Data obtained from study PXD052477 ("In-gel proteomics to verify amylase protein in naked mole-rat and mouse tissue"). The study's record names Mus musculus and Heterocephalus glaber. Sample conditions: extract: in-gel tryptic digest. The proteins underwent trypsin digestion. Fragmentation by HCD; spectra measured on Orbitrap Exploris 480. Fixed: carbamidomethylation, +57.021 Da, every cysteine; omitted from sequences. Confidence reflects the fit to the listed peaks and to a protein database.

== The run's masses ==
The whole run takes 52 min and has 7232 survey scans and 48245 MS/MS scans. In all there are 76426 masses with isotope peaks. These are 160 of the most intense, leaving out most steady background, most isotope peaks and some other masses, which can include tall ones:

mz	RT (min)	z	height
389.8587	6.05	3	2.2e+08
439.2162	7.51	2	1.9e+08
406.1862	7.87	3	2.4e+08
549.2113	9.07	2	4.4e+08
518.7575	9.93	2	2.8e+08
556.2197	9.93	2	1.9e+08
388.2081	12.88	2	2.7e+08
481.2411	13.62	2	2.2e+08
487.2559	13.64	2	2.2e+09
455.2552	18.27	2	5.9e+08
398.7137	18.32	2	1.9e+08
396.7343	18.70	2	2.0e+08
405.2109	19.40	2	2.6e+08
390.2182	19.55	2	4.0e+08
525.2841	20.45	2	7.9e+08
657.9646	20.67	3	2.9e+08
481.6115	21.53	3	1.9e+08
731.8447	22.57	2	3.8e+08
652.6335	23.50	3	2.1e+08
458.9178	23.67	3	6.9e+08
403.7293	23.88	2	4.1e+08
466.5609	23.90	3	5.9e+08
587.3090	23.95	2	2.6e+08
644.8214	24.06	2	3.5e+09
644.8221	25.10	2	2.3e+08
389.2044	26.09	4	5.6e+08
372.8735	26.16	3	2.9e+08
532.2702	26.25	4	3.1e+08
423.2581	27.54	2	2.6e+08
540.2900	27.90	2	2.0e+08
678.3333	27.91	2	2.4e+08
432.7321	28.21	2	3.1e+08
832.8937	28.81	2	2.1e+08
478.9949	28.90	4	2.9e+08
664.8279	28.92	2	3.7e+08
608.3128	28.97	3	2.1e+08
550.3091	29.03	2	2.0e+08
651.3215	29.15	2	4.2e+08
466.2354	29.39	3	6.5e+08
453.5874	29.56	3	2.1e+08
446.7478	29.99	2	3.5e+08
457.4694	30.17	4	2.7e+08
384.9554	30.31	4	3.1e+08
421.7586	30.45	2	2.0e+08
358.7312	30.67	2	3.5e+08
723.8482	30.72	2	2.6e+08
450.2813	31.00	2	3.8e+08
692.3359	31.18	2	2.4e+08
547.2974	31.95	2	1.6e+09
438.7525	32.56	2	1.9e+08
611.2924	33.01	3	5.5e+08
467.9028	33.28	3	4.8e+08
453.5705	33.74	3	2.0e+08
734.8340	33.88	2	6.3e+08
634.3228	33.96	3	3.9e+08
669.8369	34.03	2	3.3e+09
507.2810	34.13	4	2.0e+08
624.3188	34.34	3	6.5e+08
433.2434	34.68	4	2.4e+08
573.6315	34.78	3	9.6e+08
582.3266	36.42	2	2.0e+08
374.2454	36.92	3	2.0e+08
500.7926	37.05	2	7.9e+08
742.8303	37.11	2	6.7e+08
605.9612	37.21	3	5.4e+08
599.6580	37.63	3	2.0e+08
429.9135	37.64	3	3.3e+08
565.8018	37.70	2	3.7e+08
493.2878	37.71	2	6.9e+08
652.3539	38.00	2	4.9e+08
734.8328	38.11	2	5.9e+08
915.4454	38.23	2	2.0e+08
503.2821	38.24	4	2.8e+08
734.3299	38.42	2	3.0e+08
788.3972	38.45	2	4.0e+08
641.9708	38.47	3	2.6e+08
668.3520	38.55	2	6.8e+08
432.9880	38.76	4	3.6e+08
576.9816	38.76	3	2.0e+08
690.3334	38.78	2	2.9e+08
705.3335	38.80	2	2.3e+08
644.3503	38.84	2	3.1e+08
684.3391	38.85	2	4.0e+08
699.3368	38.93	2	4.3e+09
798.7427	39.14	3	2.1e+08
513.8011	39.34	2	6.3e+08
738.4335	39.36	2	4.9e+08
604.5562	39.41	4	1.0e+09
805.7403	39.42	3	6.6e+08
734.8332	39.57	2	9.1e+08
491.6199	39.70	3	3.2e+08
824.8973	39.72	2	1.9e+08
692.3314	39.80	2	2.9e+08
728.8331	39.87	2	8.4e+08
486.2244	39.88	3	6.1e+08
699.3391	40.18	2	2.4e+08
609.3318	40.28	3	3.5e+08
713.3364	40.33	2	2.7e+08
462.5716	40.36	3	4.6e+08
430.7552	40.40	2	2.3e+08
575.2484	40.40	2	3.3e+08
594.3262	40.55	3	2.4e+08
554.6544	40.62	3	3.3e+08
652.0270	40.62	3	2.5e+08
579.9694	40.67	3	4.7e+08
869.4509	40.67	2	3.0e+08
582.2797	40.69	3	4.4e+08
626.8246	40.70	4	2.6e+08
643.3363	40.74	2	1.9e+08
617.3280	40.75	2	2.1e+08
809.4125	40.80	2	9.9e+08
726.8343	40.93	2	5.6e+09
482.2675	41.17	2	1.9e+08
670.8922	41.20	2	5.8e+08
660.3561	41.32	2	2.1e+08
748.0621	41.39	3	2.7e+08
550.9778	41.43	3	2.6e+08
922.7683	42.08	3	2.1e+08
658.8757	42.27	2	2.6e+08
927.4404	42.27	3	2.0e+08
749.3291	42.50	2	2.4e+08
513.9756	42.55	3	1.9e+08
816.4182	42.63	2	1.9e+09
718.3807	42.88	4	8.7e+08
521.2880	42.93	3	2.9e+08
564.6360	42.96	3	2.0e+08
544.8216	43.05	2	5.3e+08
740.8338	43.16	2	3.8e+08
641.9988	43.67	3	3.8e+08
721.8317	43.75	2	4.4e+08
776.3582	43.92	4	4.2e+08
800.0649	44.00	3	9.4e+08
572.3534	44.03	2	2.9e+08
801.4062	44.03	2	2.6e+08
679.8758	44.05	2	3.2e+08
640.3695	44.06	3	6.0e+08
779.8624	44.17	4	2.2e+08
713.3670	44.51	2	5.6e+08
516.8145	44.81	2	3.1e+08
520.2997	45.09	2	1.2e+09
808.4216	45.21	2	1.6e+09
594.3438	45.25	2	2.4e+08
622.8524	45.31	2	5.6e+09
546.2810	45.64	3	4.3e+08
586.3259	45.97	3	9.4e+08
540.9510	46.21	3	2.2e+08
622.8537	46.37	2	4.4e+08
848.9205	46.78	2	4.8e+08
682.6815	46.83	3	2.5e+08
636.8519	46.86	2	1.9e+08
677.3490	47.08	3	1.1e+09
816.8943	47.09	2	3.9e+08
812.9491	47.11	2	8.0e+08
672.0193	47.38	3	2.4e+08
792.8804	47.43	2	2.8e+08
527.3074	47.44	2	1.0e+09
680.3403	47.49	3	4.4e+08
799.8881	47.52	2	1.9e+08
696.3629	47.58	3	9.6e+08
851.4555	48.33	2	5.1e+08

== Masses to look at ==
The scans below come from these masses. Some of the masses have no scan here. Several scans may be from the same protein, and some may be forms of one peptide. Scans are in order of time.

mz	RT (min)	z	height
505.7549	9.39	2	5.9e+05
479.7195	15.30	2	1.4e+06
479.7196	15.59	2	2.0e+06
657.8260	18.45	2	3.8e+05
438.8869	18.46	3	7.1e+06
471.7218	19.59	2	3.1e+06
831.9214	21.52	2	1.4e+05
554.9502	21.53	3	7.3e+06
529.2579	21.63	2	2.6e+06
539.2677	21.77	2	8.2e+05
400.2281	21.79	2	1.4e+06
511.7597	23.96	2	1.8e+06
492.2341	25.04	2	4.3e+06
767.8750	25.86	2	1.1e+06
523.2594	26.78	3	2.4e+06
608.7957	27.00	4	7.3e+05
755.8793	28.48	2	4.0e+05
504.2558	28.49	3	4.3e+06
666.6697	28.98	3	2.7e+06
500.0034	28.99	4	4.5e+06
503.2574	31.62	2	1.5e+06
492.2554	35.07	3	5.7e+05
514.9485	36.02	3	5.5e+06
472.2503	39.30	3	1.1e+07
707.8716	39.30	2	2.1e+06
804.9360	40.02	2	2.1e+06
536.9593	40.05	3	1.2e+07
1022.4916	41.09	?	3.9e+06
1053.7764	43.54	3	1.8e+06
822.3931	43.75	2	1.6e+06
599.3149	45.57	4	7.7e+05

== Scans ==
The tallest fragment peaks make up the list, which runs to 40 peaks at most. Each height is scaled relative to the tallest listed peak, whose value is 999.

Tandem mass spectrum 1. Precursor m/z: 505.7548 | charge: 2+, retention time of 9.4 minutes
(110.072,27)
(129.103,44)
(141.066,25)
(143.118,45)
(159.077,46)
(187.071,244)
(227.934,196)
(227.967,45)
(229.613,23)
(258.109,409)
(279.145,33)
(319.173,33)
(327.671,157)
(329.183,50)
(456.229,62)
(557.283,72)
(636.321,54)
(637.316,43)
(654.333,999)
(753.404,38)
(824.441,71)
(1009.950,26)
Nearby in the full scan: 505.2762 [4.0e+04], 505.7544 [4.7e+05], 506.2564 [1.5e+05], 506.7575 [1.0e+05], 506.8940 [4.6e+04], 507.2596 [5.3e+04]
Call: GEAVPTHGSR (0.99)
Protein: 2',3'-cyclic-nucleotide 3'-phosphodiesterase (CNP, A0A0P6J5G8, Heterocephalus glaber)
Labelled peaks:
  110.072 imm H
  159.077 a2
  187.071 b2
  258.109 b3
  279.145 y5^2
  319.173 y3
  327.671 y6^2
  456.229 y4
  557.283 y5
  636.321 y6-H2O
  637.316 y6-NH3
  654.333 y6
  753.404 y7
  824.441 y8

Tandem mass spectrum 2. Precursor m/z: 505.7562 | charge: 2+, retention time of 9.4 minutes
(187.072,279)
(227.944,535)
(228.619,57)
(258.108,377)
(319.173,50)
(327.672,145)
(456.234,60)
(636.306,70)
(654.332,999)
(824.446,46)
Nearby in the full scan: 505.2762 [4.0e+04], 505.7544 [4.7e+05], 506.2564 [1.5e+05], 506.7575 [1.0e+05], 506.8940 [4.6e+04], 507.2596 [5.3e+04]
Same precursor as scan 1 and at about the same time. Recurring here: that scan's b2, b3, y3, y4, y6, y6^2 and y8.
Call: GEAVPTHGSR (0.99)
Protein: 2',3'-cyclic-nucleotide 3'-phosphodiesterase (CNP, A0A0P6J5G8, Heterocephalus glaber)
Labelled peaks:
  187.072 b2
  258.108 b3
  319.173 y3
  327.672 y6^2
  456.234 y4
  654.332 y6
  824.446 y8

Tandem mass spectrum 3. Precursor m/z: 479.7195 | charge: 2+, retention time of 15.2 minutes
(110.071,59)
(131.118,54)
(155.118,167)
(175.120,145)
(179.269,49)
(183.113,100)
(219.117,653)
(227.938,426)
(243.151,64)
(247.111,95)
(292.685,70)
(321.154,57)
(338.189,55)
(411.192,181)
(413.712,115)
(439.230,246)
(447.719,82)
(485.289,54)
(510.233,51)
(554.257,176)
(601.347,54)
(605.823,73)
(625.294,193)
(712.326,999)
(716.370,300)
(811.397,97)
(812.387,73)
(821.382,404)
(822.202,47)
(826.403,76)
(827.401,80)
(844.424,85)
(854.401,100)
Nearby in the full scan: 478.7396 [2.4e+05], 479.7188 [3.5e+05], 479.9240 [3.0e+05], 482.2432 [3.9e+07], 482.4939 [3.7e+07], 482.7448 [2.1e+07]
Call: M(ox)VSADTYR (0.99)
Protein: 2',3'-cyclic-nucleotide 3'-phosphodiesterase (CNP, A0A0P6J5G8, Heterocephalus glaber)
Labelled peaks:
  175.120 y1
  183.113 b2-CH4SO
  219.117 a2
  247.111 b2
  321.154 y2-NH3
  439.230 y3
  447.719 precursor-CH4SO^2
  554.257 y4
  625.294 y5
  712.326 y6
  811.397 y7

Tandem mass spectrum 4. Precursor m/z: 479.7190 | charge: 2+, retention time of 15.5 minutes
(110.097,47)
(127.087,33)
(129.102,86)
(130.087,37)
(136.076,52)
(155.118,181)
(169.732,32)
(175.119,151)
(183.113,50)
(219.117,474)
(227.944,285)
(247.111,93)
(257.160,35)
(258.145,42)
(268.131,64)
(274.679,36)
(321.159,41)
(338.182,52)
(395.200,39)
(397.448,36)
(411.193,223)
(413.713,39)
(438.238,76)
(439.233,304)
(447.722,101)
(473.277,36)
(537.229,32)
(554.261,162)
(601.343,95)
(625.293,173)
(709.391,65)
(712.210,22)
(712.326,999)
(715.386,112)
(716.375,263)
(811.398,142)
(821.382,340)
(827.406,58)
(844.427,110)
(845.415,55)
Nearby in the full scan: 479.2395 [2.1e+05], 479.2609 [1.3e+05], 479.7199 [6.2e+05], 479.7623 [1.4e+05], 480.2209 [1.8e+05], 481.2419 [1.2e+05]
The same precursor as scan 3 and at about the same time. Shared peaks include that scan's b2, y1, y3, y4, y5, y6 and y7.
Call: M(ox)VSADTYR (0.99)
Protein: 2',3'-cyclic-nucleotide 3'-phosphodiesterase (CNP, A0A0P6J5G8, Heterocephalus glaber)
Labelled peaks:
  136.076 imm Y
  175.119 y1
  183.113 b2-CH4SO
  219.117 a2
  247.111 b2
  258.145 int(VSA)
  321.159 y2-NH3
  338.182 y2
  439.233 y3
  447.722 precursor-CH4SO^2
  537.229 y4-NH3
  554.261 y4
  625.293 y5
  712.326 y6
  811.398 y7

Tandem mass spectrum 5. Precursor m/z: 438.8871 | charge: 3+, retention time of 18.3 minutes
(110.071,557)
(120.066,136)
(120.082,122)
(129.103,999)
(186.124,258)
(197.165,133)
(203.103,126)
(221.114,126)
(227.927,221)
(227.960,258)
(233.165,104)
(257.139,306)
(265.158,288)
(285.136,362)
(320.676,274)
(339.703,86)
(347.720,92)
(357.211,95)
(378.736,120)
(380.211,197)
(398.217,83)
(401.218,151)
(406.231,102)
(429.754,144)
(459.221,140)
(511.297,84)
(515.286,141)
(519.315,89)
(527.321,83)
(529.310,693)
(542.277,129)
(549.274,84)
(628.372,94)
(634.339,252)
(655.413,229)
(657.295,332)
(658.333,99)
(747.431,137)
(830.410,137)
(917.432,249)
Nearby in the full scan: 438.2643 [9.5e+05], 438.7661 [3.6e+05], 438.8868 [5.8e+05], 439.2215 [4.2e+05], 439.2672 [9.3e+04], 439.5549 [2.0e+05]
Call: HFLSGDEPREK (0.99)
Protein: 2',3'-cyclic-nucleotide 3'-phosphodiesterase (CNP, A0A0P6J5G8, Heterocephalus glaber)
Labelled peaks:
  110.071 imm H
  120.082 imm F
  129.103 y1-H2O
  257.139 a2
  265.158 y4^2
  285.136 b2
  320.676 y5-H2O^2
  380.211 b3-H2O
  398.217 b3
  459.221 y8^2
  511.297 y4-H2O
  529.310 y4
  542.277 b5
  657.295 b6
  830.410 y7
  917.432 y8

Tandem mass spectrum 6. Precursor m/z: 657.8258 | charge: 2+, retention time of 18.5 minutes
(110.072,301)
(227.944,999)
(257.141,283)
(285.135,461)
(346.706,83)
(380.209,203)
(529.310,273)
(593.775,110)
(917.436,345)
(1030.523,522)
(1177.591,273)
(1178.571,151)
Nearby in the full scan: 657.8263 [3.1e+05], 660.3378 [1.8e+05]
The same neutral mass as scan 5, at another charge and at about the same time. Shared peaks include that scan's b2, y4 and y8.
Call: HFLSGDEPREK (0.90)
Protein: 2',3'-cyclic-nucleotide 3'-phosphodiesterase (CNP, A0A0P6J5G8, Heterocephalus glaber)
Labelled peaks:
  110.072 imm H
  257.141 a2
  285.135 b2
  380.209 b3-H2O
  529.310 y4
  917.436 y8
  1030.523 y9
  1177.591 y10

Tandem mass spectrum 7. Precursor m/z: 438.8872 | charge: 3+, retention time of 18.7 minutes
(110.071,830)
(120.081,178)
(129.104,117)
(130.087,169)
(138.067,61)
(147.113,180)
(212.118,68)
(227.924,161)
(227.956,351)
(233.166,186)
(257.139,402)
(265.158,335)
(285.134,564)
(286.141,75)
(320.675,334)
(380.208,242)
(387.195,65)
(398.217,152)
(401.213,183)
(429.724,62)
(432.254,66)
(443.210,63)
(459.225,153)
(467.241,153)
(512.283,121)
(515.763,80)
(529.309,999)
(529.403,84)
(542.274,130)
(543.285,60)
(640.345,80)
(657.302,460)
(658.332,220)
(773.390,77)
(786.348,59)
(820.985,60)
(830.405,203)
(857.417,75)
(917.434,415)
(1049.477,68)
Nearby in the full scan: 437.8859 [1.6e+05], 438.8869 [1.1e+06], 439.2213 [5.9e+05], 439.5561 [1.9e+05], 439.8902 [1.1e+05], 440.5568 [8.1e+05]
The same precursor as scan 5 and at about the same time. The peaks in common include that scan's b3, b5, b6, y4, y4^2, y7, y8 and y8^2.
Call: HFLSGDEPREK (0.99)
Protein: 2',3'-cyclic-nucleotide 3'-phosphodiesterase (CNP, A0A0P6J5G8, Heterocephalus glaber)
Labelled peaks:
  110.071 imm H
  120.081 imm F
  129.104 y1-H2O
  130.087 y1-NH3
  147.113 y1
  257.139 a2
  265.158 y4^2
  285.134 b2
  320.675 y5-H2O^2
  380.208 b3-H2O
  387.195 y6^2
  398.217 b3
  432.254 y3
  459.225 y8^2
  467.241 b4-H2O
  512.283 y4-NH3
  515.763 y9^2
  529.309 y4
  542.274 b5
  640.345 y5-H2O
  657.302 b6
  773.390 y6
  786.348 b7
  830.405 y7
  917.434 y8

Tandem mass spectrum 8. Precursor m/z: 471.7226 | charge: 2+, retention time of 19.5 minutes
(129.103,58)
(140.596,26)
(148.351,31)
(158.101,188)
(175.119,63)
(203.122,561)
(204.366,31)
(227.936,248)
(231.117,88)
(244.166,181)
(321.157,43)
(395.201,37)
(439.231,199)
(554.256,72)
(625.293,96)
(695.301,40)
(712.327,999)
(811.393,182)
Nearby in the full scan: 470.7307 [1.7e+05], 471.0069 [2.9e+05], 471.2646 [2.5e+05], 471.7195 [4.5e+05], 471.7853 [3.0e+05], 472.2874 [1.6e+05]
Against scan 4, the neutral mass is about 15.99 Da lighter. The peaks in common include that scan's y1, y3, y4, y5, y6 and y7. Shifted by that mass: scan 4's b2 to 231.117.
Call: MVSADTYR (0.99)
Protein: 2',3'-cyclic-nucleotide 3'-phosphodiesterase (CNP, A0A0P6J5G8, Heterocephalus glaber)
Labelled peaks:
  175.119 y1
  203.122 a2
  231.117 b2
  321.157 y2-NH3
  439.231 y3
  554.256 y4
  625.293 y5
  695.301 y6-NH3
  712.327 y6
  811.393 y7

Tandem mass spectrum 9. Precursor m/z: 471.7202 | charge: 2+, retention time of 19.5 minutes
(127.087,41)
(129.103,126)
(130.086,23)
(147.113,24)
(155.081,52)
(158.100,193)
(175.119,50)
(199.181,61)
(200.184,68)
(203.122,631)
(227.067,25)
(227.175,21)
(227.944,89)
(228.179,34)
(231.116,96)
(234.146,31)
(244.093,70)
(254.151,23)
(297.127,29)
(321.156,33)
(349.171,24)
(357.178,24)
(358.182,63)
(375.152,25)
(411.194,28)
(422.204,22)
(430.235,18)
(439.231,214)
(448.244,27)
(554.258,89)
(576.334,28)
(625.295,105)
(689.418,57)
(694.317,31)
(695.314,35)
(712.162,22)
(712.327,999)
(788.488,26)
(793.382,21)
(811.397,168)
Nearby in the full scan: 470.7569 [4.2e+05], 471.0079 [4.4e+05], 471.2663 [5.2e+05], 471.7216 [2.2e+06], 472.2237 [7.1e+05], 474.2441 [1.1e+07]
The same precursor as scan 8 and at about the same time. Shared peaks include scan 8's b2, y1, y3, y4, y5, y6 and y7.
Call: MVSADTYR (0.99)
Protein: 2',3'-cyclic-nucleotide 3'-phosphodiesterase (CNP, A0A0P6J5G8, Heterocephalus glaber)
Labelled peaks:
  175.119 y1
  203.122 a2
  231.116 b2
  321.156 y2-NH3
  375.152 int(SADT)
  422.204 y3-NH3
  439.231 y3
  554.258 y4
  625.295 y5
  694.317 y6-H2O
  712.327 y6
  793.382 y7-H2O
  811.397 y7

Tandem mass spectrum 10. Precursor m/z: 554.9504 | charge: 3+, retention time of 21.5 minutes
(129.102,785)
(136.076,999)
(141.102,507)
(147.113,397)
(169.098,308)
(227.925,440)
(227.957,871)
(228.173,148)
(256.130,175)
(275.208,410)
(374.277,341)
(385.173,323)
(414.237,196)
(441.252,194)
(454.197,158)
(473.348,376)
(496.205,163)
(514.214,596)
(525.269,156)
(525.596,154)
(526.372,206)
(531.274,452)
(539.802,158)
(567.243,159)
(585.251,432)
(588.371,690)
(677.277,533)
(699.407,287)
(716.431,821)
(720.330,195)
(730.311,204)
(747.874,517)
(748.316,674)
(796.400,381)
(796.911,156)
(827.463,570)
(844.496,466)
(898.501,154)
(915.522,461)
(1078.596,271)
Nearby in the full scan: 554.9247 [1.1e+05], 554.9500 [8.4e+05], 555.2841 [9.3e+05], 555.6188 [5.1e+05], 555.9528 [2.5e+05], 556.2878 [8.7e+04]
Call: APGTEEYAQQDVVKK (0.99)
Protein: 2',3'-cyclic-nucleotide 3'-phosphodiesterase (CNP, A0A0P6J5G8, Heterocephalus glaber)
Labelled peaks:
  129.102 y1-H2O
  136.076 imm Y
  141.102 a2
  147.113 y1
  169.098 b2
  228.173 int(VK)
  256.130 int(PGT)
  275.208 y2
  374.277 y3
  385.173 int(PGTE)
  414.237 y7-NH3^2
  473.348 y4
  514.214 int(PGTEE)
  531.274 y14^3
  539.802 y9^2
  567.243 b6-H2O
  585.251 b6
  588.371 y5
  677.277 int(PGTEEY)
  699.407 y6-NH3
  716.431 y6
  730.311 b7-H2O
  747.874 y13^2
  748.316 b7
  796.400 y14^2
  827.463 y7-NH3
  844.496 y7
  898.501 y8-NH3
  915.522 y8
  1078.596 y9

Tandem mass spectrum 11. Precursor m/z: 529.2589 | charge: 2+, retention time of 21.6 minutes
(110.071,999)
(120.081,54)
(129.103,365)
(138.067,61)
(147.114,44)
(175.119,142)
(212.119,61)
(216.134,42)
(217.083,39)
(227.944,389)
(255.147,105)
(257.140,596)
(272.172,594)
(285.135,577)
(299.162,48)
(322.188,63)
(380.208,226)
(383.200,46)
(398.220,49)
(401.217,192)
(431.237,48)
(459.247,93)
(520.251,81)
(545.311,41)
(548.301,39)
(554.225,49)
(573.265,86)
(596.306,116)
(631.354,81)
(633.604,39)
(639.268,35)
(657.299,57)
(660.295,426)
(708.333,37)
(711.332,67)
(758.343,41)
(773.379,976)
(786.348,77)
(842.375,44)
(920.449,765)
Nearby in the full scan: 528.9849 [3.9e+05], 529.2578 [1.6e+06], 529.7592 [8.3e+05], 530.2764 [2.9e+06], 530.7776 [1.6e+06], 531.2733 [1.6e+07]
Compared with scan 6, the neutral mass is about 257.13 Da lighter. Recurring here: that scan's b2. Shifted by that mass: scan 6's y4 to 272.172 (y2 here), y8 to 660.295 (y6 here), y9 to 773.379 (y7 here), y10 to 920.449 (y8 here).
Call: HFLSGDEPR (0.99)
Protein: 2',3'-cyclic-nucleotide 3'-phosphodiesterase (CNP, A0A0P6J5G8, Heterocephalus glaber)
Labelled peaks:
  110.071 imm H
  120.081 imm F
  175.119 y1
  255.147 y2-NH3
  257.140 a2
  272.172 y2
  285.135 b2
  380.208 b3-H2O
  383.200 y3-H2O
  398.220 b3
  401.217 y3
  520.251 precursor-H2O^2
  573.265 y5
  657.299 b6
  660.295 y6
  773.379 y7
  786.348 b7
  920.449 y8

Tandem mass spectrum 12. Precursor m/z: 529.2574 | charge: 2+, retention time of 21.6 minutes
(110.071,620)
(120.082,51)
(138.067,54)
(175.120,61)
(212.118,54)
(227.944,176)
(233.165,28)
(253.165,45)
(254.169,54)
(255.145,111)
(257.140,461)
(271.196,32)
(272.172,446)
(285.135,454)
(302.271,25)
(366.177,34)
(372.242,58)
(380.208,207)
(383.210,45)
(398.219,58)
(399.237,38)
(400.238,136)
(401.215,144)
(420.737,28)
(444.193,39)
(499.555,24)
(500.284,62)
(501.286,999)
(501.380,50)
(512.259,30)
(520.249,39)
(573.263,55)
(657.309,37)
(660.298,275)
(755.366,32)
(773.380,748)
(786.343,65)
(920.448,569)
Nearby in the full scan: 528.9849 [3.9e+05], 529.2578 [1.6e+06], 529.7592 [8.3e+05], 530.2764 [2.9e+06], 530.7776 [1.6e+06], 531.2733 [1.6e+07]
Same precursor as scan 11 and at about the same time. The peaks in common include that scan's b7, y1, y2, y3, y5, y6, y7 and y8.
Call: HFLSGDEPR (0.99)
Protein: 2',3'-cyclic-nucleotide 3'-phosphodiesterase (CNP, A0A0P6J5G8, Heterocephalus glaber)
Labelled peaks:
  110.071 imm H
  120.082 imm F
  175.120 y1
  255.145 y2-NH3
  257.140 a2
  272.172 y2
  285.135 b2
  380.208 b3-H2O
  398.219 b3
  401.215 y3
  520.249 precursor-H2O^2
  573.263 y5
  660.298 y6
  755.366 y7-H2O
  773.380 y7
  786.343 b7
  920.448 y8

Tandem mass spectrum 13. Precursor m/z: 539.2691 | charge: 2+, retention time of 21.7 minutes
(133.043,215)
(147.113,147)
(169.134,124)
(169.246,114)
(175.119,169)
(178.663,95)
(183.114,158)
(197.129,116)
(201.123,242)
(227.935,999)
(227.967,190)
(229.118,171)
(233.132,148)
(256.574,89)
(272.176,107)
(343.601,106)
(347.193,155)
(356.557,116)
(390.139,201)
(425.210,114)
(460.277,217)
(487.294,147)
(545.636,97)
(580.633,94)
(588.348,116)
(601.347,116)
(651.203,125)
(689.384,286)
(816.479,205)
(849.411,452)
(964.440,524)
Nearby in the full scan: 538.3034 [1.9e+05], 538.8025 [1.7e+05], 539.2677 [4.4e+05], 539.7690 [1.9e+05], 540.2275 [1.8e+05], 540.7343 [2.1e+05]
Call: LDCTQLAEK (0.95)
Protein: 2',3'-cyclic-nucleotide 3'-phosphodiesterase (CNP, A0A0P6J5G8, Heterocephalus glaber)
Labelled peaks:
  133.043 imm C(cam)
  147.113 y1
  201.123 a2
  229.118 b2
  347.193 y3
  425.210 y7^2
  460.277 y4
  689.384 y6
  849.411 y7
  964.440 y8

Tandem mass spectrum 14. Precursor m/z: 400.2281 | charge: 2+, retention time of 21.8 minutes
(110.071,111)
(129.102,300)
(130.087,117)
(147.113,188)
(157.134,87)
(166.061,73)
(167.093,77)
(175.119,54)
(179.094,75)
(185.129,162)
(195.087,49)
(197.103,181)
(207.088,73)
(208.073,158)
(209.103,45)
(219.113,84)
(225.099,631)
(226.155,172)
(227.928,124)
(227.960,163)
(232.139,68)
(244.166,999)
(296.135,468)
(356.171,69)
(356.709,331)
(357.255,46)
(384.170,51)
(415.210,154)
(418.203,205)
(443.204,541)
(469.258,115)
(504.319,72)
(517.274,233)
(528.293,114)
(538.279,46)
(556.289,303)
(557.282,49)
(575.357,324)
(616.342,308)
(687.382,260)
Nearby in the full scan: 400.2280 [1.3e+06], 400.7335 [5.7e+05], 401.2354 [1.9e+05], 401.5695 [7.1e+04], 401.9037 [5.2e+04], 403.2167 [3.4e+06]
Call: SHAFLPK (0.99)
Protein: 2',3'-cyclic-nucleotide 3'-phosphodiesterase (CNP, A0A0P6J5G8, Heterocephalus glaber)
Labelled peaks:
  110.071 imm H
  129.102 y1-H2O
  130.087 y1-NH3
  147.113 y1
  197.103 a2
  207.088 b2-H2O
  209.103 int(HA)
  219.113 int(AF)
  225.099 b2
  226.155 y2-H2O
  244.166 y2
  296.135 b3
  356.171 int(HAF)
  356.709 y6^2
  415.210 a4
  443.204 b4
  469.258 int(HAFL)
  504.319 y4
  528.293 a5
  538.279 b5-H2O
  556.289 b5
  575.357 y5

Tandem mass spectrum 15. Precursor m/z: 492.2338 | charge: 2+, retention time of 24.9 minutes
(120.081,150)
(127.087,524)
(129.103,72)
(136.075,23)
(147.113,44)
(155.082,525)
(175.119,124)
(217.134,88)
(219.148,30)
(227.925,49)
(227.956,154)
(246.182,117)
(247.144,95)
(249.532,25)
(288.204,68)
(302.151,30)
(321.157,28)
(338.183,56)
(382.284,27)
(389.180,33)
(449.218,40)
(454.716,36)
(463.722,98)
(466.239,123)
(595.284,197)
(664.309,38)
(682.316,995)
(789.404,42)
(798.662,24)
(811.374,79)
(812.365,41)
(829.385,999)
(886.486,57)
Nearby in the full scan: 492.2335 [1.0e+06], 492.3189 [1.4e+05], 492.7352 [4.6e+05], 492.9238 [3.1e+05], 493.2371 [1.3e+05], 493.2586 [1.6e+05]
Call: GPFSEQYR (0.99)
Protein: 2',3'-cyclic-nucleotide 3'-phosphodiesterase (CNP, A0A0P6J5G8, Heterocephalus glaber)
Labelled peaks:
  120.081 imm F
  127.087 a2
  136.075 imm Y
  155.082 b2
  175.119 y1
  302.151 b3
  321.157 y2-NH3
  338.183 y2
  389.180 b4
  449.218 y3-NH3
  454.716 y7-H2O^2
  463.722 y7^2
  466.239 y3
  595.284 y4
  664.309 y5-H2O
  682.316 y5
  811.374 y6-H2O
  812.365 y6-NH3
  829.385 y6

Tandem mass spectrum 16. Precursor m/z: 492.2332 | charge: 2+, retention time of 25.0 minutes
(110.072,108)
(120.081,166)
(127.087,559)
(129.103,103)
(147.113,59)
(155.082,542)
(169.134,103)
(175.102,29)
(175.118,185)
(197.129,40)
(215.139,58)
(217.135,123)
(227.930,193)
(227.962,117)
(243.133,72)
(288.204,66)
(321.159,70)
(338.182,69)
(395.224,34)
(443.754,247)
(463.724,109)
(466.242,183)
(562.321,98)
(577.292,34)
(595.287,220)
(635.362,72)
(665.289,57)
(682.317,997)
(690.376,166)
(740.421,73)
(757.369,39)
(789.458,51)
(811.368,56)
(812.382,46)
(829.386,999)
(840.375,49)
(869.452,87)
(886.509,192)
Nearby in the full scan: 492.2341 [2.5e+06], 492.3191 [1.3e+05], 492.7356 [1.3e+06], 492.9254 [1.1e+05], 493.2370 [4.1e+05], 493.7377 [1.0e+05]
The same precursor as scan 15 and at about the same time. Recurring here: scan 15's b2, y1, y2, y3, y4, y5, y6 and y7^2.
Call: GPFSEQYR (0.99)
Protein: 2',3'-cyclic-nucleotide 3'-phosphodiesterase (CNP, A0A0P6J5G8, Heterocephalus glaber)
Labelled peaks:
  120.081 imm F
  127.087 a2
  155.082 b2
  175.118 y1
  321.159 y2-NH3
  338.182 y2
  463.724 y7^2
  466.242 y3
  595.287 y4
  665.289 y5-NH3
  682.317 y5
  811.368 y6-H2O
  829.386 y6

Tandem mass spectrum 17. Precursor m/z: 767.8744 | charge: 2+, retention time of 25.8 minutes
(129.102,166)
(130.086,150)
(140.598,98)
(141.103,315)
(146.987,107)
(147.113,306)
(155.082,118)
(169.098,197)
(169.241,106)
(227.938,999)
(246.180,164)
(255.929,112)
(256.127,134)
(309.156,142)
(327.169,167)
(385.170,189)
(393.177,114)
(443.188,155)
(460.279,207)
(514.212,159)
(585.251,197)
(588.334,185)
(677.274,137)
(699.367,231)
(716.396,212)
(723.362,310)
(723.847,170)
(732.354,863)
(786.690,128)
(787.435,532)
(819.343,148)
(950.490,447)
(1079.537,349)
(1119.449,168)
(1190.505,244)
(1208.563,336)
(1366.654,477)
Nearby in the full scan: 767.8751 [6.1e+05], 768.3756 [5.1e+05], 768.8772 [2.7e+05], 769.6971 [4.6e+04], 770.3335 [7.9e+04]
Compared with scan 10, this peptide measures about 128.10 Da lighter. Recurring here: that scan's b2, b6 and y1. Moved by the same mass: that scan's y3 to 246.180 (y2 here), y5 to 460.279 (y4 here), y6 to 588.334 (y5 here), y7 to 716.396 (y6 here), y8 to 787.435 (y7 here).
Call: APGTEEYAQQDVVK (0.99)
Protein: 2',3'-cyclic-nucleotide 3'-phosphodiesterase (CNP, A0A0P6J5G8, Heterocephalus glaber)
Labelled peaks:
  129.102 y1-H2O
  130.086 y1-NH3
  141.103 a2
  147.113 y1
  155.082 int(PG)
  169.098 b2
  246.180 y2
  256.127 int(PGT)
  309.156 b4-H2O
  327.169 b4
  385.170 int(PGTE)
  443.188 int(AQQD)
  460.279 y4
  514.212 int(PGTEE)
  585.251 b6
  588.334 y5
  677.274 int(PGTEEY)
  699.367 y6-NH3
  716.396 y6
  723.362 y13-H2O^2
  723.847 y13-NH3^2
  732.354 y13^2
  787.435 y7
  819.343 b8
  950.490 y8
  1079.537 y9
  1190.505 b11
  1208.563 y10
  1366.654 y12

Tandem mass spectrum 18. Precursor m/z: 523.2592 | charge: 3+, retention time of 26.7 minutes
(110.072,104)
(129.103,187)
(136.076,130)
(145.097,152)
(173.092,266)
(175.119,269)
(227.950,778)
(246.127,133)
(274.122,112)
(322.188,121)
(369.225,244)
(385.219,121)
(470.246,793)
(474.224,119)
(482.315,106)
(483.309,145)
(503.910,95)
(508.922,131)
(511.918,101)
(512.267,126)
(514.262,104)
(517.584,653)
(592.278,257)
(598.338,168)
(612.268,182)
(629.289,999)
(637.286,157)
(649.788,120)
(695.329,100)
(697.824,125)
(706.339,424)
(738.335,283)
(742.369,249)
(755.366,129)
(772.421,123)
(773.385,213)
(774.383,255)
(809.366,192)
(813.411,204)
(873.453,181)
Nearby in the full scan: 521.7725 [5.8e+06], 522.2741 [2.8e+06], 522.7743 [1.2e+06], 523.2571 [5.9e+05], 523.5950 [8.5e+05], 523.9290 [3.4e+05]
Call: RLDEDLATYCRR (0.99)
Protein: 2',3'-cyclic-nucleotide 3'-phosphodiesterase (CNP, A0A0P6J5G8, Heterocephalus glaber)
Labelled peaks:
  136.076 imm Y
  145.097 int(AT-CO)
  173.092 int(AT)
  175.119 y1
  246.127 y3^2
  385.219 b3
  470.246 y7^2
  474.224 y3-NH3
  514.262 b4
  517.584 precursor-NH3^3
  592.278 y9^2
  612.268 b5-NH3
  629.289 b5
  637.286 y4-NH3
  649.788 y10^2
  697.824 y11-NH3^2
  706.339 y11^2
  738.335 y5-NH3
  742.369 b6
  755.366 y5
  809.366 y6-NH3
  813.411 b7

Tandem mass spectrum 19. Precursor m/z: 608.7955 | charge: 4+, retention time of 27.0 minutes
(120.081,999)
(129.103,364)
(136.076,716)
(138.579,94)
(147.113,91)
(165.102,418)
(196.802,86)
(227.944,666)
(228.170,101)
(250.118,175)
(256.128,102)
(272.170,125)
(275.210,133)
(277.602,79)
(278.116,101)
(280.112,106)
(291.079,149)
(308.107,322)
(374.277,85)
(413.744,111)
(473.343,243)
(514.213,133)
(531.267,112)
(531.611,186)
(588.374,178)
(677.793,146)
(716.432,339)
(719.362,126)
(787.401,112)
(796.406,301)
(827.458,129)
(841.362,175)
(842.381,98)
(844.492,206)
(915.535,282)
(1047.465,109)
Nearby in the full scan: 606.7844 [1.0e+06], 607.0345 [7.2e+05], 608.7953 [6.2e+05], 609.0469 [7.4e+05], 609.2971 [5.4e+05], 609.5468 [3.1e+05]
Against scan 10, this peptide measures about 769.32 Da heavier. Shared peaks include that scan's y3, y4, y5, y6, y7, y8, y14^2 and y14^3.
Call: FCNYGKAPGTEEYAQQDVVKK (0.99)
Protein: 2',3'-cyclic-nucleotide 3'-phosphodiesterase (CNP, A0A0P6J5G8, Heterocephalus glaber)
Labelled peaks:
  120.081 imm F
  129.103 y1-H2O
  136.076 imm Y
  147.113 y1
  228.170 int(VK)
  250.118 int(NY-CO)
  256.128 int(PGT)
  275.210 y2
  278.116 int(NY)
  280.112 a2
  308.107 b2
  374.277 y3
  413.744 y7-H2O^2
  473.343 y4
  514.213 int(PGTEE)
  531.267 y14^3
  588.374 y5
  677.793 b12^2
  716.432 y6
  719.362 y12^2
  787.401 y14-H2O^2
  796.406 y14^2
  827.458 y7-NH3
  841.362 b7
  844.492 y7
  915.535 y8

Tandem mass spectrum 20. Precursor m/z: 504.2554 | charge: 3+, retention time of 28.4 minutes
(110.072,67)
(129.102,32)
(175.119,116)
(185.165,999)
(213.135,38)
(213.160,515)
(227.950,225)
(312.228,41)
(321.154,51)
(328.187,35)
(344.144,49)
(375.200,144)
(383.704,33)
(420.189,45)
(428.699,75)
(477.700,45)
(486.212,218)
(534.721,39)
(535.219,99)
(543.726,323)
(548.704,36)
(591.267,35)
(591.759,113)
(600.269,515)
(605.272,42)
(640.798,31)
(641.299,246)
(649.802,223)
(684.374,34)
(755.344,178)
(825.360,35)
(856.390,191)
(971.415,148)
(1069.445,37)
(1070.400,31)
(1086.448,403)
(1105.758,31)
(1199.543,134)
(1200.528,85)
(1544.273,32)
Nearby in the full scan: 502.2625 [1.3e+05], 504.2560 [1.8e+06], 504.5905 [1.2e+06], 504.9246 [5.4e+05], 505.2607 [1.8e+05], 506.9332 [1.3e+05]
Call: VLVLDDTNHEAER (0.99)
Protein: 2',3'-cyclic-nucleotide 3'-phosphodiesterase (CNP, A0A0P6J5G8, Heterocephalus glaber)
Labelled peaks:
  110.072 imm H
  175.119 y1
  185.165 a2
  213.160 b2
  312.228 b3
  321.154 y5^2
  328.187 int(VLD)
  344.144 int(LDD)
  375.200 y3
  420.189 y7-NH3^2
  428.699 y7^2
  477.700 y8-NH3^2
  486.212 y8^2
  534.721 y9-H2O^2
  543.726 y9^2
  591.267 y10-H2O^2
  591.759 y10-NH3^2
  600.269 y10^2
  640.798 y11-H2O^2
  641.299 y5
  649.802 y11^2
  755.344 y6
  856.390 y7
  971.415 y8
  1086.448 y9

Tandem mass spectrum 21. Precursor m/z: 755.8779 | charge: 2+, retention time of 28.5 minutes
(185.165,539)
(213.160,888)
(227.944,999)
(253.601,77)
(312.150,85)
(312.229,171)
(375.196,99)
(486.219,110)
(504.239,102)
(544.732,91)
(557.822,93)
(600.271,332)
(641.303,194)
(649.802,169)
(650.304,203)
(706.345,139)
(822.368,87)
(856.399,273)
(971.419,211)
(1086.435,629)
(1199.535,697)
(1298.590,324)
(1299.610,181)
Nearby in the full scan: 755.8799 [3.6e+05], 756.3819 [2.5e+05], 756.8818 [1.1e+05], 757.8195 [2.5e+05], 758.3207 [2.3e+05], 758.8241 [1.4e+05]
The same neutral mass as scan 20, at another charge and at about the same time. Recurring here: that scan's y3, y5, y7, y8, y8^2, y9, y10^2 and y11^2.
Call: VLVLDDTNHEAER (0.99)
Protein: 2',3'-cyclic-nucleotide 3'-phosphodiesterase (CNP, A0A0P6J5G8, Heterocephalus glaber)
Labelled peaks:
  185.165 a2
  213.160 b2
  312.229 b3
  375.196 y3
  486.219 y8^2
  504.239 y4
  600.271 y10^2
  641.303 y5
  649.802 y11^2
  650.304 y11^2 iso1
  706.345 y12^2
  856.399 y7
  971.419 y8
  1086.435 y9
  1199.535 y10
  1298.590 y11

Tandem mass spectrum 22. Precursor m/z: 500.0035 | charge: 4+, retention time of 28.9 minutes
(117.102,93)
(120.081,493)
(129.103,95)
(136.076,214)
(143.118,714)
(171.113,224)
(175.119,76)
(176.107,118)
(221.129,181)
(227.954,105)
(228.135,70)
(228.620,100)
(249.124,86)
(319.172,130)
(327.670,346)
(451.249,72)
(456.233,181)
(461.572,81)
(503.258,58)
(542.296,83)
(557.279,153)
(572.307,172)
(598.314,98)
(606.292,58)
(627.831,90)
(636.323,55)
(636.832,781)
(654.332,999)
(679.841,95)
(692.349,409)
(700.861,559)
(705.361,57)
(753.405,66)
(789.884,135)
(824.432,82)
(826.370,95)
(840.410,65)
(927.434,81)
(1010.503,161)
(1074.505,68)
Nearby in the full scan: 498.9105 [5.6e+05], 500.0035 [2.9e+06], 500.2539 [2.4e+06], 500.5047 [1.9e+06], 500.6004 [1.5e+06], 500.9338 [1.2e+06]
Against scan 2, this peptide measures about 986.49 Da heavier. Shared peaks include that scan's y3, y4, y6, y6^2 and y8.
Call: AVFTGYYGKGEAVPTHGSR (0.99)
Protein: 2',3'-cyclic-nucleotide 3'-phosphodiesterase (CNP, A0A0P6J5G8, Heterocephalus glaber)
Labelled peaks:
  120.081 imm F
  136.076 imm Y
  143.118 a2
  171.113 b2
  175.119 y1
  221.129 int(FT-CO)
  228.620 y4^2
  249.124 int(FT)
  319.172 y3
  327.670 y6^2
  456.233 y4
  557.279 y5
  598.314 y12^2
  636.323 y6-H2O
  654.332 y6
  679.841 y13^2
  753.405 y7
  789.884 y15^2
  824.432 y8
  840.410 y16^2
  1010.503 y10

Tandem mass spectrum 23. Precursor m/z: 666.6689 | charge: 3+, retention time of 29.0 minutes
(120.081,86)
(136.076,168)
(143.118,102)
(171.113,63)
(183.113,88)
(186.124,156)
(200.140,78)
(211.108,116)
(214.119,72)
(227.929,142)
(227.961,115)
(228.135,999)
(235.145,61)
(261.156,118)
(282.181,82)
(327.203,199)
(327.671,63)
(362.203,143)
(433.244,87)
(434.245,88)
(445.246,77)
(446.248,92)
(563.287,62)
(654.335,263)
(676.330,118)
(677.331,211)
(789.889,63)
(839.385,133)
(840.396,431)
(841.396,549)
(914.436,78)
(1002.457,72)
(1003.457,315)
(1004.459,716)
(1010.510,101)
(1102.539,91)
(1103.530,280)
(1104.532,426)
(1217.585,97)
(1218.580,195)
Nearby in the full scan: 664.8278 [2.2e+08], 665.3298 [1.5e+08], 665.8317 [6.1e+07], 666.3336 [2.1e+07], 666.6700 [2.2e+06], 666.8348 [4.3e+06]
Call: AVFTGYYGKGEAVPTHGSR selected as M+1 (0.75)
Protein: 2',3'-cyclic-nucleotide 3'-phosphodiesterase (CNP, A0A0P6J5G8, Heterocephalus glaber), if the peptide is right
Labelled peaks:
  120.081 imm F
  136.076 imm Y
  143.118 a2
  171.113 b2
  327.671 y6^2
  654.335 y6
  789.889 y15^2
  841.396 b8-H2O
  1010.510 y10

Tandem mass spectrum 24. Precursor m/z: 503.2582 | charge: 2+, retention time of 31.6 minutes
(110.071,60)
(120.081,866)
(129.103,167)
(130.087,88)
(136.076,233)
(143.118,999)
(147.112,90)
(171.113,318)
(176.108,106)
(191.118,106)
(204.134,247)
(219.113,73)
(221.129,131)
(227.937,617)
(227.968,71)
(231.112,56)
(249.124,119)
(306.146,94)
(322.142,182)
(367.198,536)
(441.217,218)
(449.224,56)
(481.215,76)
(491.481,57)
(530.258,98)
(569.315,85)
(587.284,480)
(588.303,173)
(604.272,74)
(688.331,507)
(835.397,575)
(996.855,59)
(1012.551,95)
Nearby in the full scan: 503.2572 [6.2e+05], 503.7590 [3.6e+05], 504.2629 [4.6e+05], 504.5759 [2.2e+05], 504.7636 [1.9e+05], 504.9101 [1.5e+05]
Call: AVFTGYYGK (0.99)
Protein: 2',3'-cyclic-nucleotide 3'-phosphodiesterase (CNP, A0A0P6J5G8, Heterocephalus glaber)
Labelled peaks:
  120.081 imm F
  129.103 y1-H2O
  130.087 y1-NH3
  136.076 imm Y
  143.118 a2
  147.112 y1
  171.113 b2
  204.134 y2
  221.129 int(FT-CO)
  231.112 int(FT-H2O)
  249.124 int(FT)
  306.146 int(FTG)
  322.142 int(TGY)
  367.198 y3
  530.258 y4
  587.284 y5
  688.331 y6
  835.397 y7

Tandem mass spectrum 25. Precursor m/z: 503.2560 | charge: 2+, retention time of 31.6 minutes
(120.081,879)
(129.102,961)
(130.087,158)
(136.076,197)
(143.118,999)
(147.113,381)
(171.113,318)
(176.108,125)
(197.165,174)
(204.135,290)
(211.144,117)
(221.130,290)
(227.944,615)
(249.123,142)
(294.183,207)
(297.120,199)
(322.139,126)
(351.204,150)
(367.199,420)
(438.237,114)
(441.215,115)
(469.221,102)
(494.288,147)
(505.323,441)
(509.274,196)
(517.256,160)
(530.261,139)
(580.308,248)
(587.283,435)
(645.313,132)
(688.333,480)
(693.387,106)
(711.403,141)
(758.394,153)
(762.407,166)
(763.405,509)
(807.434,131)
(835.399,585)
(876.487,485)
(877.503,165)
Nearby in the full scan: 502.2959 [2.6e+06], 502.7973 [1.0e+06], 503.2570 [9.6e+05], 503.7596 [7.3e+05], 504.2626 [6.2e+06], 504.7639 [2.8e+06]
The same precursor as scan 24 and at about the same time. Recurring here: scan 24's b2, y1, y2, y3, y4, y5, y6 and y7.
Call: AVFTGYYGK (0.99)
Protein: 2',3'-cyclic-nucleotide 3'-phosphodiesterase (CNP, A0A0P6J5G8, Heterocephalus glaber)
Labelled peaks:
  120.081 imm F
  129.102 y1-H2O
  130.087 y1-NH3
  136.076 imm Y
  143.118 a2
  147.113 y1
  171.113 b2
  204.135 y2
  221.130 int(FT-CO)
  249.123 int(FT)
  322.139 int(TGY)
  367.199 y3
  530.261 y4
  587.283 y5
  688.333 y6
  835.399 y7

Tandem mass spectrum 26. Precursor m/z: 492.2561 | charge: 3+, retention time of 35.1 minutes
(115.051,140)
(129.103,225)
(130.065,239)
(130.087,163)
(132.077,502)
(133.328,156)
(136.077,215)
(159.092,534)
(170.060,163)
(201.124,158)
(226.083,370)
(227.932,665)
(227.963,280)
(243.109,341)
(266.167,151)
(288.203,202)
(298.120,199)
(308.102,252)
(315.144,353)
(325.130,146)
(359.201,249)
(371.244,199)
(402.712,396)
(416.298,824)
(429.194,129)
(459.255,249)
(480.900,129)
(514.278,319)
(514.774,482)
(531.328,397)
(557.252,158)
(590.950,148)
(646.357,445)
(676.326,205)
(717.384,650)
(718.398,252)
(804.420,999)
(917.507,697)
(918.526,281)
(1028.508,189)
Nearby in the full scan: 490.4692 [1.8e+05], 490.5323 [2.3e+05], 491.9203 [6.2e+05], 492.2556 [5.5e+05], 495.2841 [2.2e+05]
Call: NQWQLSADDLRK selected as M+1 (0.99)
Protein: 2',3'-cyclic-nucleotide 3'-phosphodiesterase (CNP, A0A0P6J5G8, Heterocephalus glaber)
Labelled peaks:
  129.103 y1-H2O
  130.087 y1-NH3
  159.092 imm W
  201.124 int(LS)
  226.083 b2-NH3
  243.109 b2
  266.167 y4^2
  315.144 int(QW)
  359.201 y6^2
  402.712 y7^2
  416.298 y3
  429.194 b3
  459.255 y8^2
  514.278 y9-H2O^2
  514.774 y9-NH3^2
  531.328 y4
  557.252 b4
  646.357 y5
  717.384 y6
  804.420 y7
  917.507 y8

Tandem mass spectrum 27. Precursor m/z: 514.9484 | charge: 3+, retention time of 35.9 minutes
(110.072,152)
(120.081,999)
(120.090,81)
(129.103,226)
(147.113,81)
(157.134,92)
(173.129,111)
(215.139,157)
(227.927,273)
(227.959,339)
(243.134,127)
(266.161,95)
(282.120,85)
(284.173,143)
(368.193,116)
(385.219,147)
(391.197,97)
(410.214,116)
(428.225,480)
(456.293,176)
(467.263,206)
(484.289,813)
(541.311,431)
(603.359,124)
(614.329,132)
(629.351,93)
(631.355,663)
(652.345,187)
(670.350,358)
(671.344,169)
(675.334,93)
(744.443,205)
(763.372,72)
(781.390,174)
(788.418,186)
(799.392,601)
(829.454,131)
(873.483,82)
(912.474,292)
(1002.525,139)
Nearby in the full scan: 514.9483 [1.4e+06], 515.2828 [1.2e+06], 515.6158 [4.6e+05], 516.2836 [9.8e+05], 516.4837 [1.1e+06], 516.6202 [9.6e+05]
Call: KAGQVFLEELGSHK (0.99)
Protein: 2',3'-cyclic-nucleotide 3'-phosphodiesterase (CNP, A0A0P6J5G8, Heterocephalus glaber)
Labelled peaks:
  110.072 imm H
  120.081 b3-H2O^2
  129.103 y1-H2O
  147.113 y1
  215.139 int(LE-CO)
  243.134 int(LE)
  266.161 y2-H2O
  282.120 int(GSH)
  284.173 y2
  368.193 b4-NH3
  385.219 b4
  391.197 y7-H2O^2
  410.214 y4-H2O
  428.225 y4
  456.293 a5
  467.263 b5-NH3
  484.289 b5
  541.311 y5
  603.359 a6
  614.329 b6-NH3
  631.355 b6
  652.345 y6-H2O
  670.350 y6
  744.443 b7
  781.390 y7-H2O
  799.392 y7
  873.483 b8
  912.474 y8
  1002.525 b9

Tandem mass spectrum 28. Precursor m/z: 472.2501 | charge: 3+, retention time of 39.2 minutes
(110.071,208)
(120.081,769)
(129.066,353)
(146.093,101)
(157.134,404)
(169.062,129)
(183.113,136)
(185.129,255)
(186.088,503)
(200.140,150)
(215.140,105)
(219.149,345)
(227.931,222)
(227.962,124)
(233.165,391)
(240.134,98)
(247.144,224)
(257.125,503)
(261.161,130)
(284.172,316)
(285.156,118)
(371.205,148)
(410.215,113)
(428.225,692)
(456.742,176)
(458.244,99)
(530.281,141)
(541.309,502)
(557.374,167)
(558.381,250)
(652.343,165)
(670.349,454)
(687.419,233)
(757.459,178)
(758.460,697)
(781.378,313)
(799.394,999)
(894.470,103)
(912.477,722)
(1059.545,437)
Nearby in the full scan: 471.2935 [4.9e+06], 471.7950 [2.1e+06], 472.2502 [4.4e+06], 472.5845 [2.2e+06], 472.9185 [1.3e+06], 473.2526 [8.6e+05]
Compared with scan 27, this peptide measures about 128.09 Da lighter. Recurring here: scan 27's y2, y4, y5, y6, y7 and y8. Shifted by that mass: that scan's b4 to 257.125 (b3 here).
Call: AGQVFLEELGSHK (0.99)
Protein: 2',3'-cyclic-nucleotide 3'-phosphodiesterase (CNP, A0A0P6J5G8, Heterocephalus glaber)
Labelled peaks:
  110.071 imm H
  120.081 imm F
  129.066 b2
  186.088 int(GQ)
  219.149 int(VF-CO)
  233.165 int(FL-CO)
  247.144 int(VF)
  257.125 b3
  261.161 int(FL)
  284.172 y2
  285.156 int(GQV)
  371.205 y3
  410.215 y4-H2O
  428.225 y4
  456.742 y8^2
  530.281 y9^2
  541.309 y5
  652.343 y6-H2O
  670.349 y6
  781.378 y7-H2O
  799.394 y7
  894.470 y8-H2O
  912.477 y8
  1059.545 y9

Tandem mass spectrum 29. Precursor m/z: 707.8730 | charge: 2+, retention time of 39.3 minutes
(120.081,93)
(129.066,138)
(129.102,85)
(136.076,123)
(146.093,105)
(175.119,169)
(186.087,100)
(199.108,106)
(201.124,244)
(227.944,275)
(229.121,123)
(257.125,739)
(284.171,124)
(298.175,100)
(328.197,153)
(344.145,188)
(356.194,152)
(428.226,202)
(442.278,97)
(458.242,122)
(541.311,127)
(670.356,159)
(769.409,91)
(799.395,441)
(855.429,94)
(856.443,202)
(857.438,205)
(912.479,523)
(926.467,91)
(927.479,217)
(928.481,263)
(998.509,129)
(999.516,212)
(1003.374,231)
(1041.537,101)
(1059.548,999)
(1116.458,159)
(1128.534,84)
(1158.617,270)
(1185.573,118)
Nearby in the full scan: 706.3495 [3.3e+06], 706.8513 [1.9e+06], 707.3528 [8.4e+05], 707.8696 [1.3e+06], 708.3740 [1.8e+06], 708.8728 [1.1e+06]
Same neutral mass as scan 28, at another charge and at about the same time. Shared peaks include that scan's b3, y2, y4, y5, y6, y7, y8 and y9.
Call: AGQVFLEELGSHK (0.99)
Protein: 2',3'-cyclic-nucleotide 3'-phosphodiesterase (CNP, A0A0P6J5G8, Heterocephalus glaber)
Labelled peaks:
  120.081 imm F
  129.066 b2
  129.102 y1-H2O
  186.087 int(GQ)
  257.125 b3
  284.171 y2
  328.197 a4
  356.194 b4
  428.226 y4
  541.311 y5
  670.356 y6
  799.395 y7
  912.479 y8
  1041.537 y9-H2O
  1059.548 y9
  1158.617 y10

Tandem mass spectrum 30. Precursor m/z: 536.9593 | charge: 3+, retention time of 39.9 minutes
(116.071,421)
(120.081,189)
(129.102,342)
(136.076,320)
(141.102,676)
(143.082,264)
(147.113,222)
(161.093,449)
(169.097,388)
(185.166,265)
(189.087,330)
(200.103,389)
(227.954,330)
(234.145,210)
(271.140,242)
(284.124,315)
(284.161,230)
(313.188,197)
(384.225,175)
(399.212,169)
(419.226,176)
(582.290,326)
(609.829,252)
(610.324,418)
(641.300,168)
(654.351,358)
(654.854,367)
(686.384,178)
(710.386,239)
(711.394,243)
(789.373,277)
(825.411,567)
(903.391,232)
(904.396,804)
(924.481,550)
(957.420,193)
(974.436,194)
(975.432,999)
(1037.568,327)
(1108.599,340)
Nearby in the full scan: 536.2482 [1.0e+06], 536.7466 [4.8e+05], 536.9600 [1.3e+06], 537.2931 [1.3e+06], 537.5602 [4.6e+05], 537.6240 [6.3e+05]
Call: STLAQALVDKYGGSAK (0.99)
Protein: 2',3'-cyclic-nucleotide 3'-phosphodiesterase (CNP, A0A0P6J5G8, Heterocephalus glaber)
Labelled peaks:
  129.102 y1-H2O
  136.076 imm Y
  147.113 y1
  161.093 a2
  189.087 b2
  271.140 int(AQA)
  284.161 b3-H2O
  313.188 int(LAQ)
  384.225 int(LAQA)
  419.226 y5
  582.290 y6
  609.829 y12-H2O^2
  610.324 y12-NH3^2
  654.351 y13^2
  654.854 y13^2 iso1
  710.386 y7
  825.411 y8
  924.481 y9
  1037.568 y10
  1108.599 y11

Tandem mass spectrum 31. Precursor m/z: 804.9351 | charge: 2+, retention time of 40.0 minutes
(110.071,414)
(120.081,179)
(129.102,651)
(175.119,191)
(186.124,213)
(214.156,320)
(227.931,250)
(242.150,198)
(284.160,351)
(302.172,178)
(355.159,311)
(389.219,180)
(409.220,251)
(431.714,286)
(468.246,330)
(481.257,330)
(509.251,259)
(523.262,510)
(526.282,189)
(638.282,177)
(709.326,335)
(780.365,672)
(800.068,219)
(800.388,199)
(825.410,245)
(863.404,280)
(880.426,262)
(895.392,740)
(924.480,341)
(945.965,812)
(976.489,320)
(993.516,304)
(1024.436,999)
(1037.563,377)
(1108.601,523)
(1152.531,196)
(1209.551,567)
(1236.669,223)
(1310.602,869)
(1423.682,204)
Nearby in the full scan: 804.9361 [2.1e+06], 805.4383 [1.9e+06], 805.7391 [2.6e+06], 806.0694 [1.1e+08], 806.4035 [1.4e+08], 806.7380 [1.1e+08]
Same neutral mass as scan 30, at another charge and at about the same time. Recurring here: that scan's y8, y9, y10 and y11.
Call: STLAQALVDKYGGSAK (0.90)
Protein: 2',3'-cyclic-nucleotide 3'-phosphodiesterase (CNP, A0A0P6J5G8, Heterocephalus glaber)
Labelled peaks:
  129.102 y1-H2O
  284.160 b3-H2O
  302.172 b3
  825.410 y8
  924.480 y9
  1037.563 y10
  1108.601 y11
  1236.669 y12
Likely interfering peptide: QLFHPEQLITGKEDAANNYAR (3+), giving y1 175.119, b2 242.150, b3 389.219, y3 409.220, y4 523.262, b4 526.282, b8 993.516

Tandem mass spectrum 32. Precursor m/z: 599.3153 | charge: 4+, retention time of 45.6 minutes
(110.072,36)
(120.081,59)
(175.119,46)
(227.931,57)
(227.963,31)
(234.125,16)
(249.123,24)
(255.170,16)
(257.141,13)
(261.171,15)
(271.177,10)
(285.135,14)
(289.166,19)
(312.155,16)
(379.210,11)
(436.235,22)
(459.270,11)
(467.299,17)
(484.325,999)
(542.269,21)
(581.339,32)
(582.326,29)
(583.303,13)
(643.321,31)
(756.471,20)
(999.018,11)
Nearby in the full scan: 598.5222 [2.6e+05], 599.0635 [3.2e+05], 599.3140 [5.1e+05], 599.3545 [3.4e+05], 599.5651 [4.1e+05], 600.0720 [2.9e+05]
Call: HFLSGDEPREKIDLLTYFGR selected as M+1 (0.85)
Protein: 2',3'-cyclic-nucleotide 3'-phosphodiesterase (CNP, A0A0P6J5G8, Heterocephalus glaber)
Labelled peaks:
  110.072 imm H
  120.081 imm F
  175.119 y1
  234.125 b4-H2O^2
  257.141 a2
  285.135 b2
  379.210 y3
  542.269 b5
  643.321 y5
  999.018 b17-H2O^2

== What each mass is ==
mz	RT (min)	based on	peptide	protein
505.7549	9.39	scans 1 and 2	GEAVPTHGSR	CNP
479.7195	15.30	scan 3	M(ox)VSADTYR	CNP
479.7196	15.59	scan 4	M(ox)VSADTYR	CNP
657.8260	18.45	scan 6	HFLSGDEPREK	CNP
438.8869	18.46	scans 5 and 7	HFLSGDEPREK	CNP
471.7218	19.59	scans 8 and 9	MVSADTYR	CNP
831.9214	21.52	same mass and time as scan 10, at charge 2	APGTEEYAQQDVVKK	CNP
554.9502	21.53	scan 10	APGTEEYAQQDVVKK	CNP
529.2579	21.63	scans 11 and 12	HFLSGDEPR	CNP
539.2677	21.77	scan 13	LDCTQLAEK	CNP
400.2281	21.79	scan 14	SHAFLPK	CNP
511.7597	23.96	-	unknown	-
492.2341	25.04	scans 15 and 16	GPFSEQYR	CNP
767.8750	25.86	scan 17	APGTEEYAQQDVVK	CNP
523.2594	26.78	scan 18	RLDEDLATYCRR	CNP
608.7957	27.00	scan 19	FCNYGKAPGTEEYAQQDVVKK	CNP
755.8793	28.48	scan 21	VLVLDDTNHEAER	CNP
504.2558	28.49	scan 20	VLVLDDTNHEAER	CNP
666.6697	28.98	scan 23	AVFTGYYGKGEAVPTHGSR selected as M+1 (uncertain)	CNP, if the peptide is right
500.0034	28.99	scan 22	AVFTGYYGKGEAVPTHGSR	CNP
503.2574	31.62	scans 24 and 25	AVFTGYYGK	CNP
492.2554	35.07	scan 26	NQWQLSADDLRK selected as M+1	CNP
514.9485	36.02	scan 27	KAGQVFLEELGSHK	CNP
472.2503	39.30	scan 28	AGQVFLEELGSHK	CNP
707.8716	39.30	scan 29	AGQVFLEELGSHK	CNP
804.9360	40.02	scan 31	STLAQALVDKYGGSAK	CNP
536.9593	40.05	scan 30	STLAQALVDKYGGSAK	CNP
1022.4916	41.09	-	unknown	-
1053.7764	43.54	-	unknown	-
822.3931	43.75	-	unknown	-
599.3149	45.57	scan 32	HFLSGDEPREKIDLLTYFGR selected as M+1	CNP

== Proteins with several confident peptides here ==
- Scans 1, 2, 3, 4, 5, 6, 7, 8, 9, 10, 11, 12, 13, 14, 15, 16, 17, 18, 19, 20, 21, 22, 24, 25, 26, 27, 28, 29, 30, 31 and 32: 19 peptides of 2',3'-cyclic-nucleotide 3'-phosphodiesterase (CNP, A0A0P6J5G8, Heterocephalus glaber). These scans cover residues 9-15, 64-87, 94-113, 117-129, 155-175, 203-216, 224-243, 255-275 and 391-409 of its 420 residues. Scan 23 may belong here too.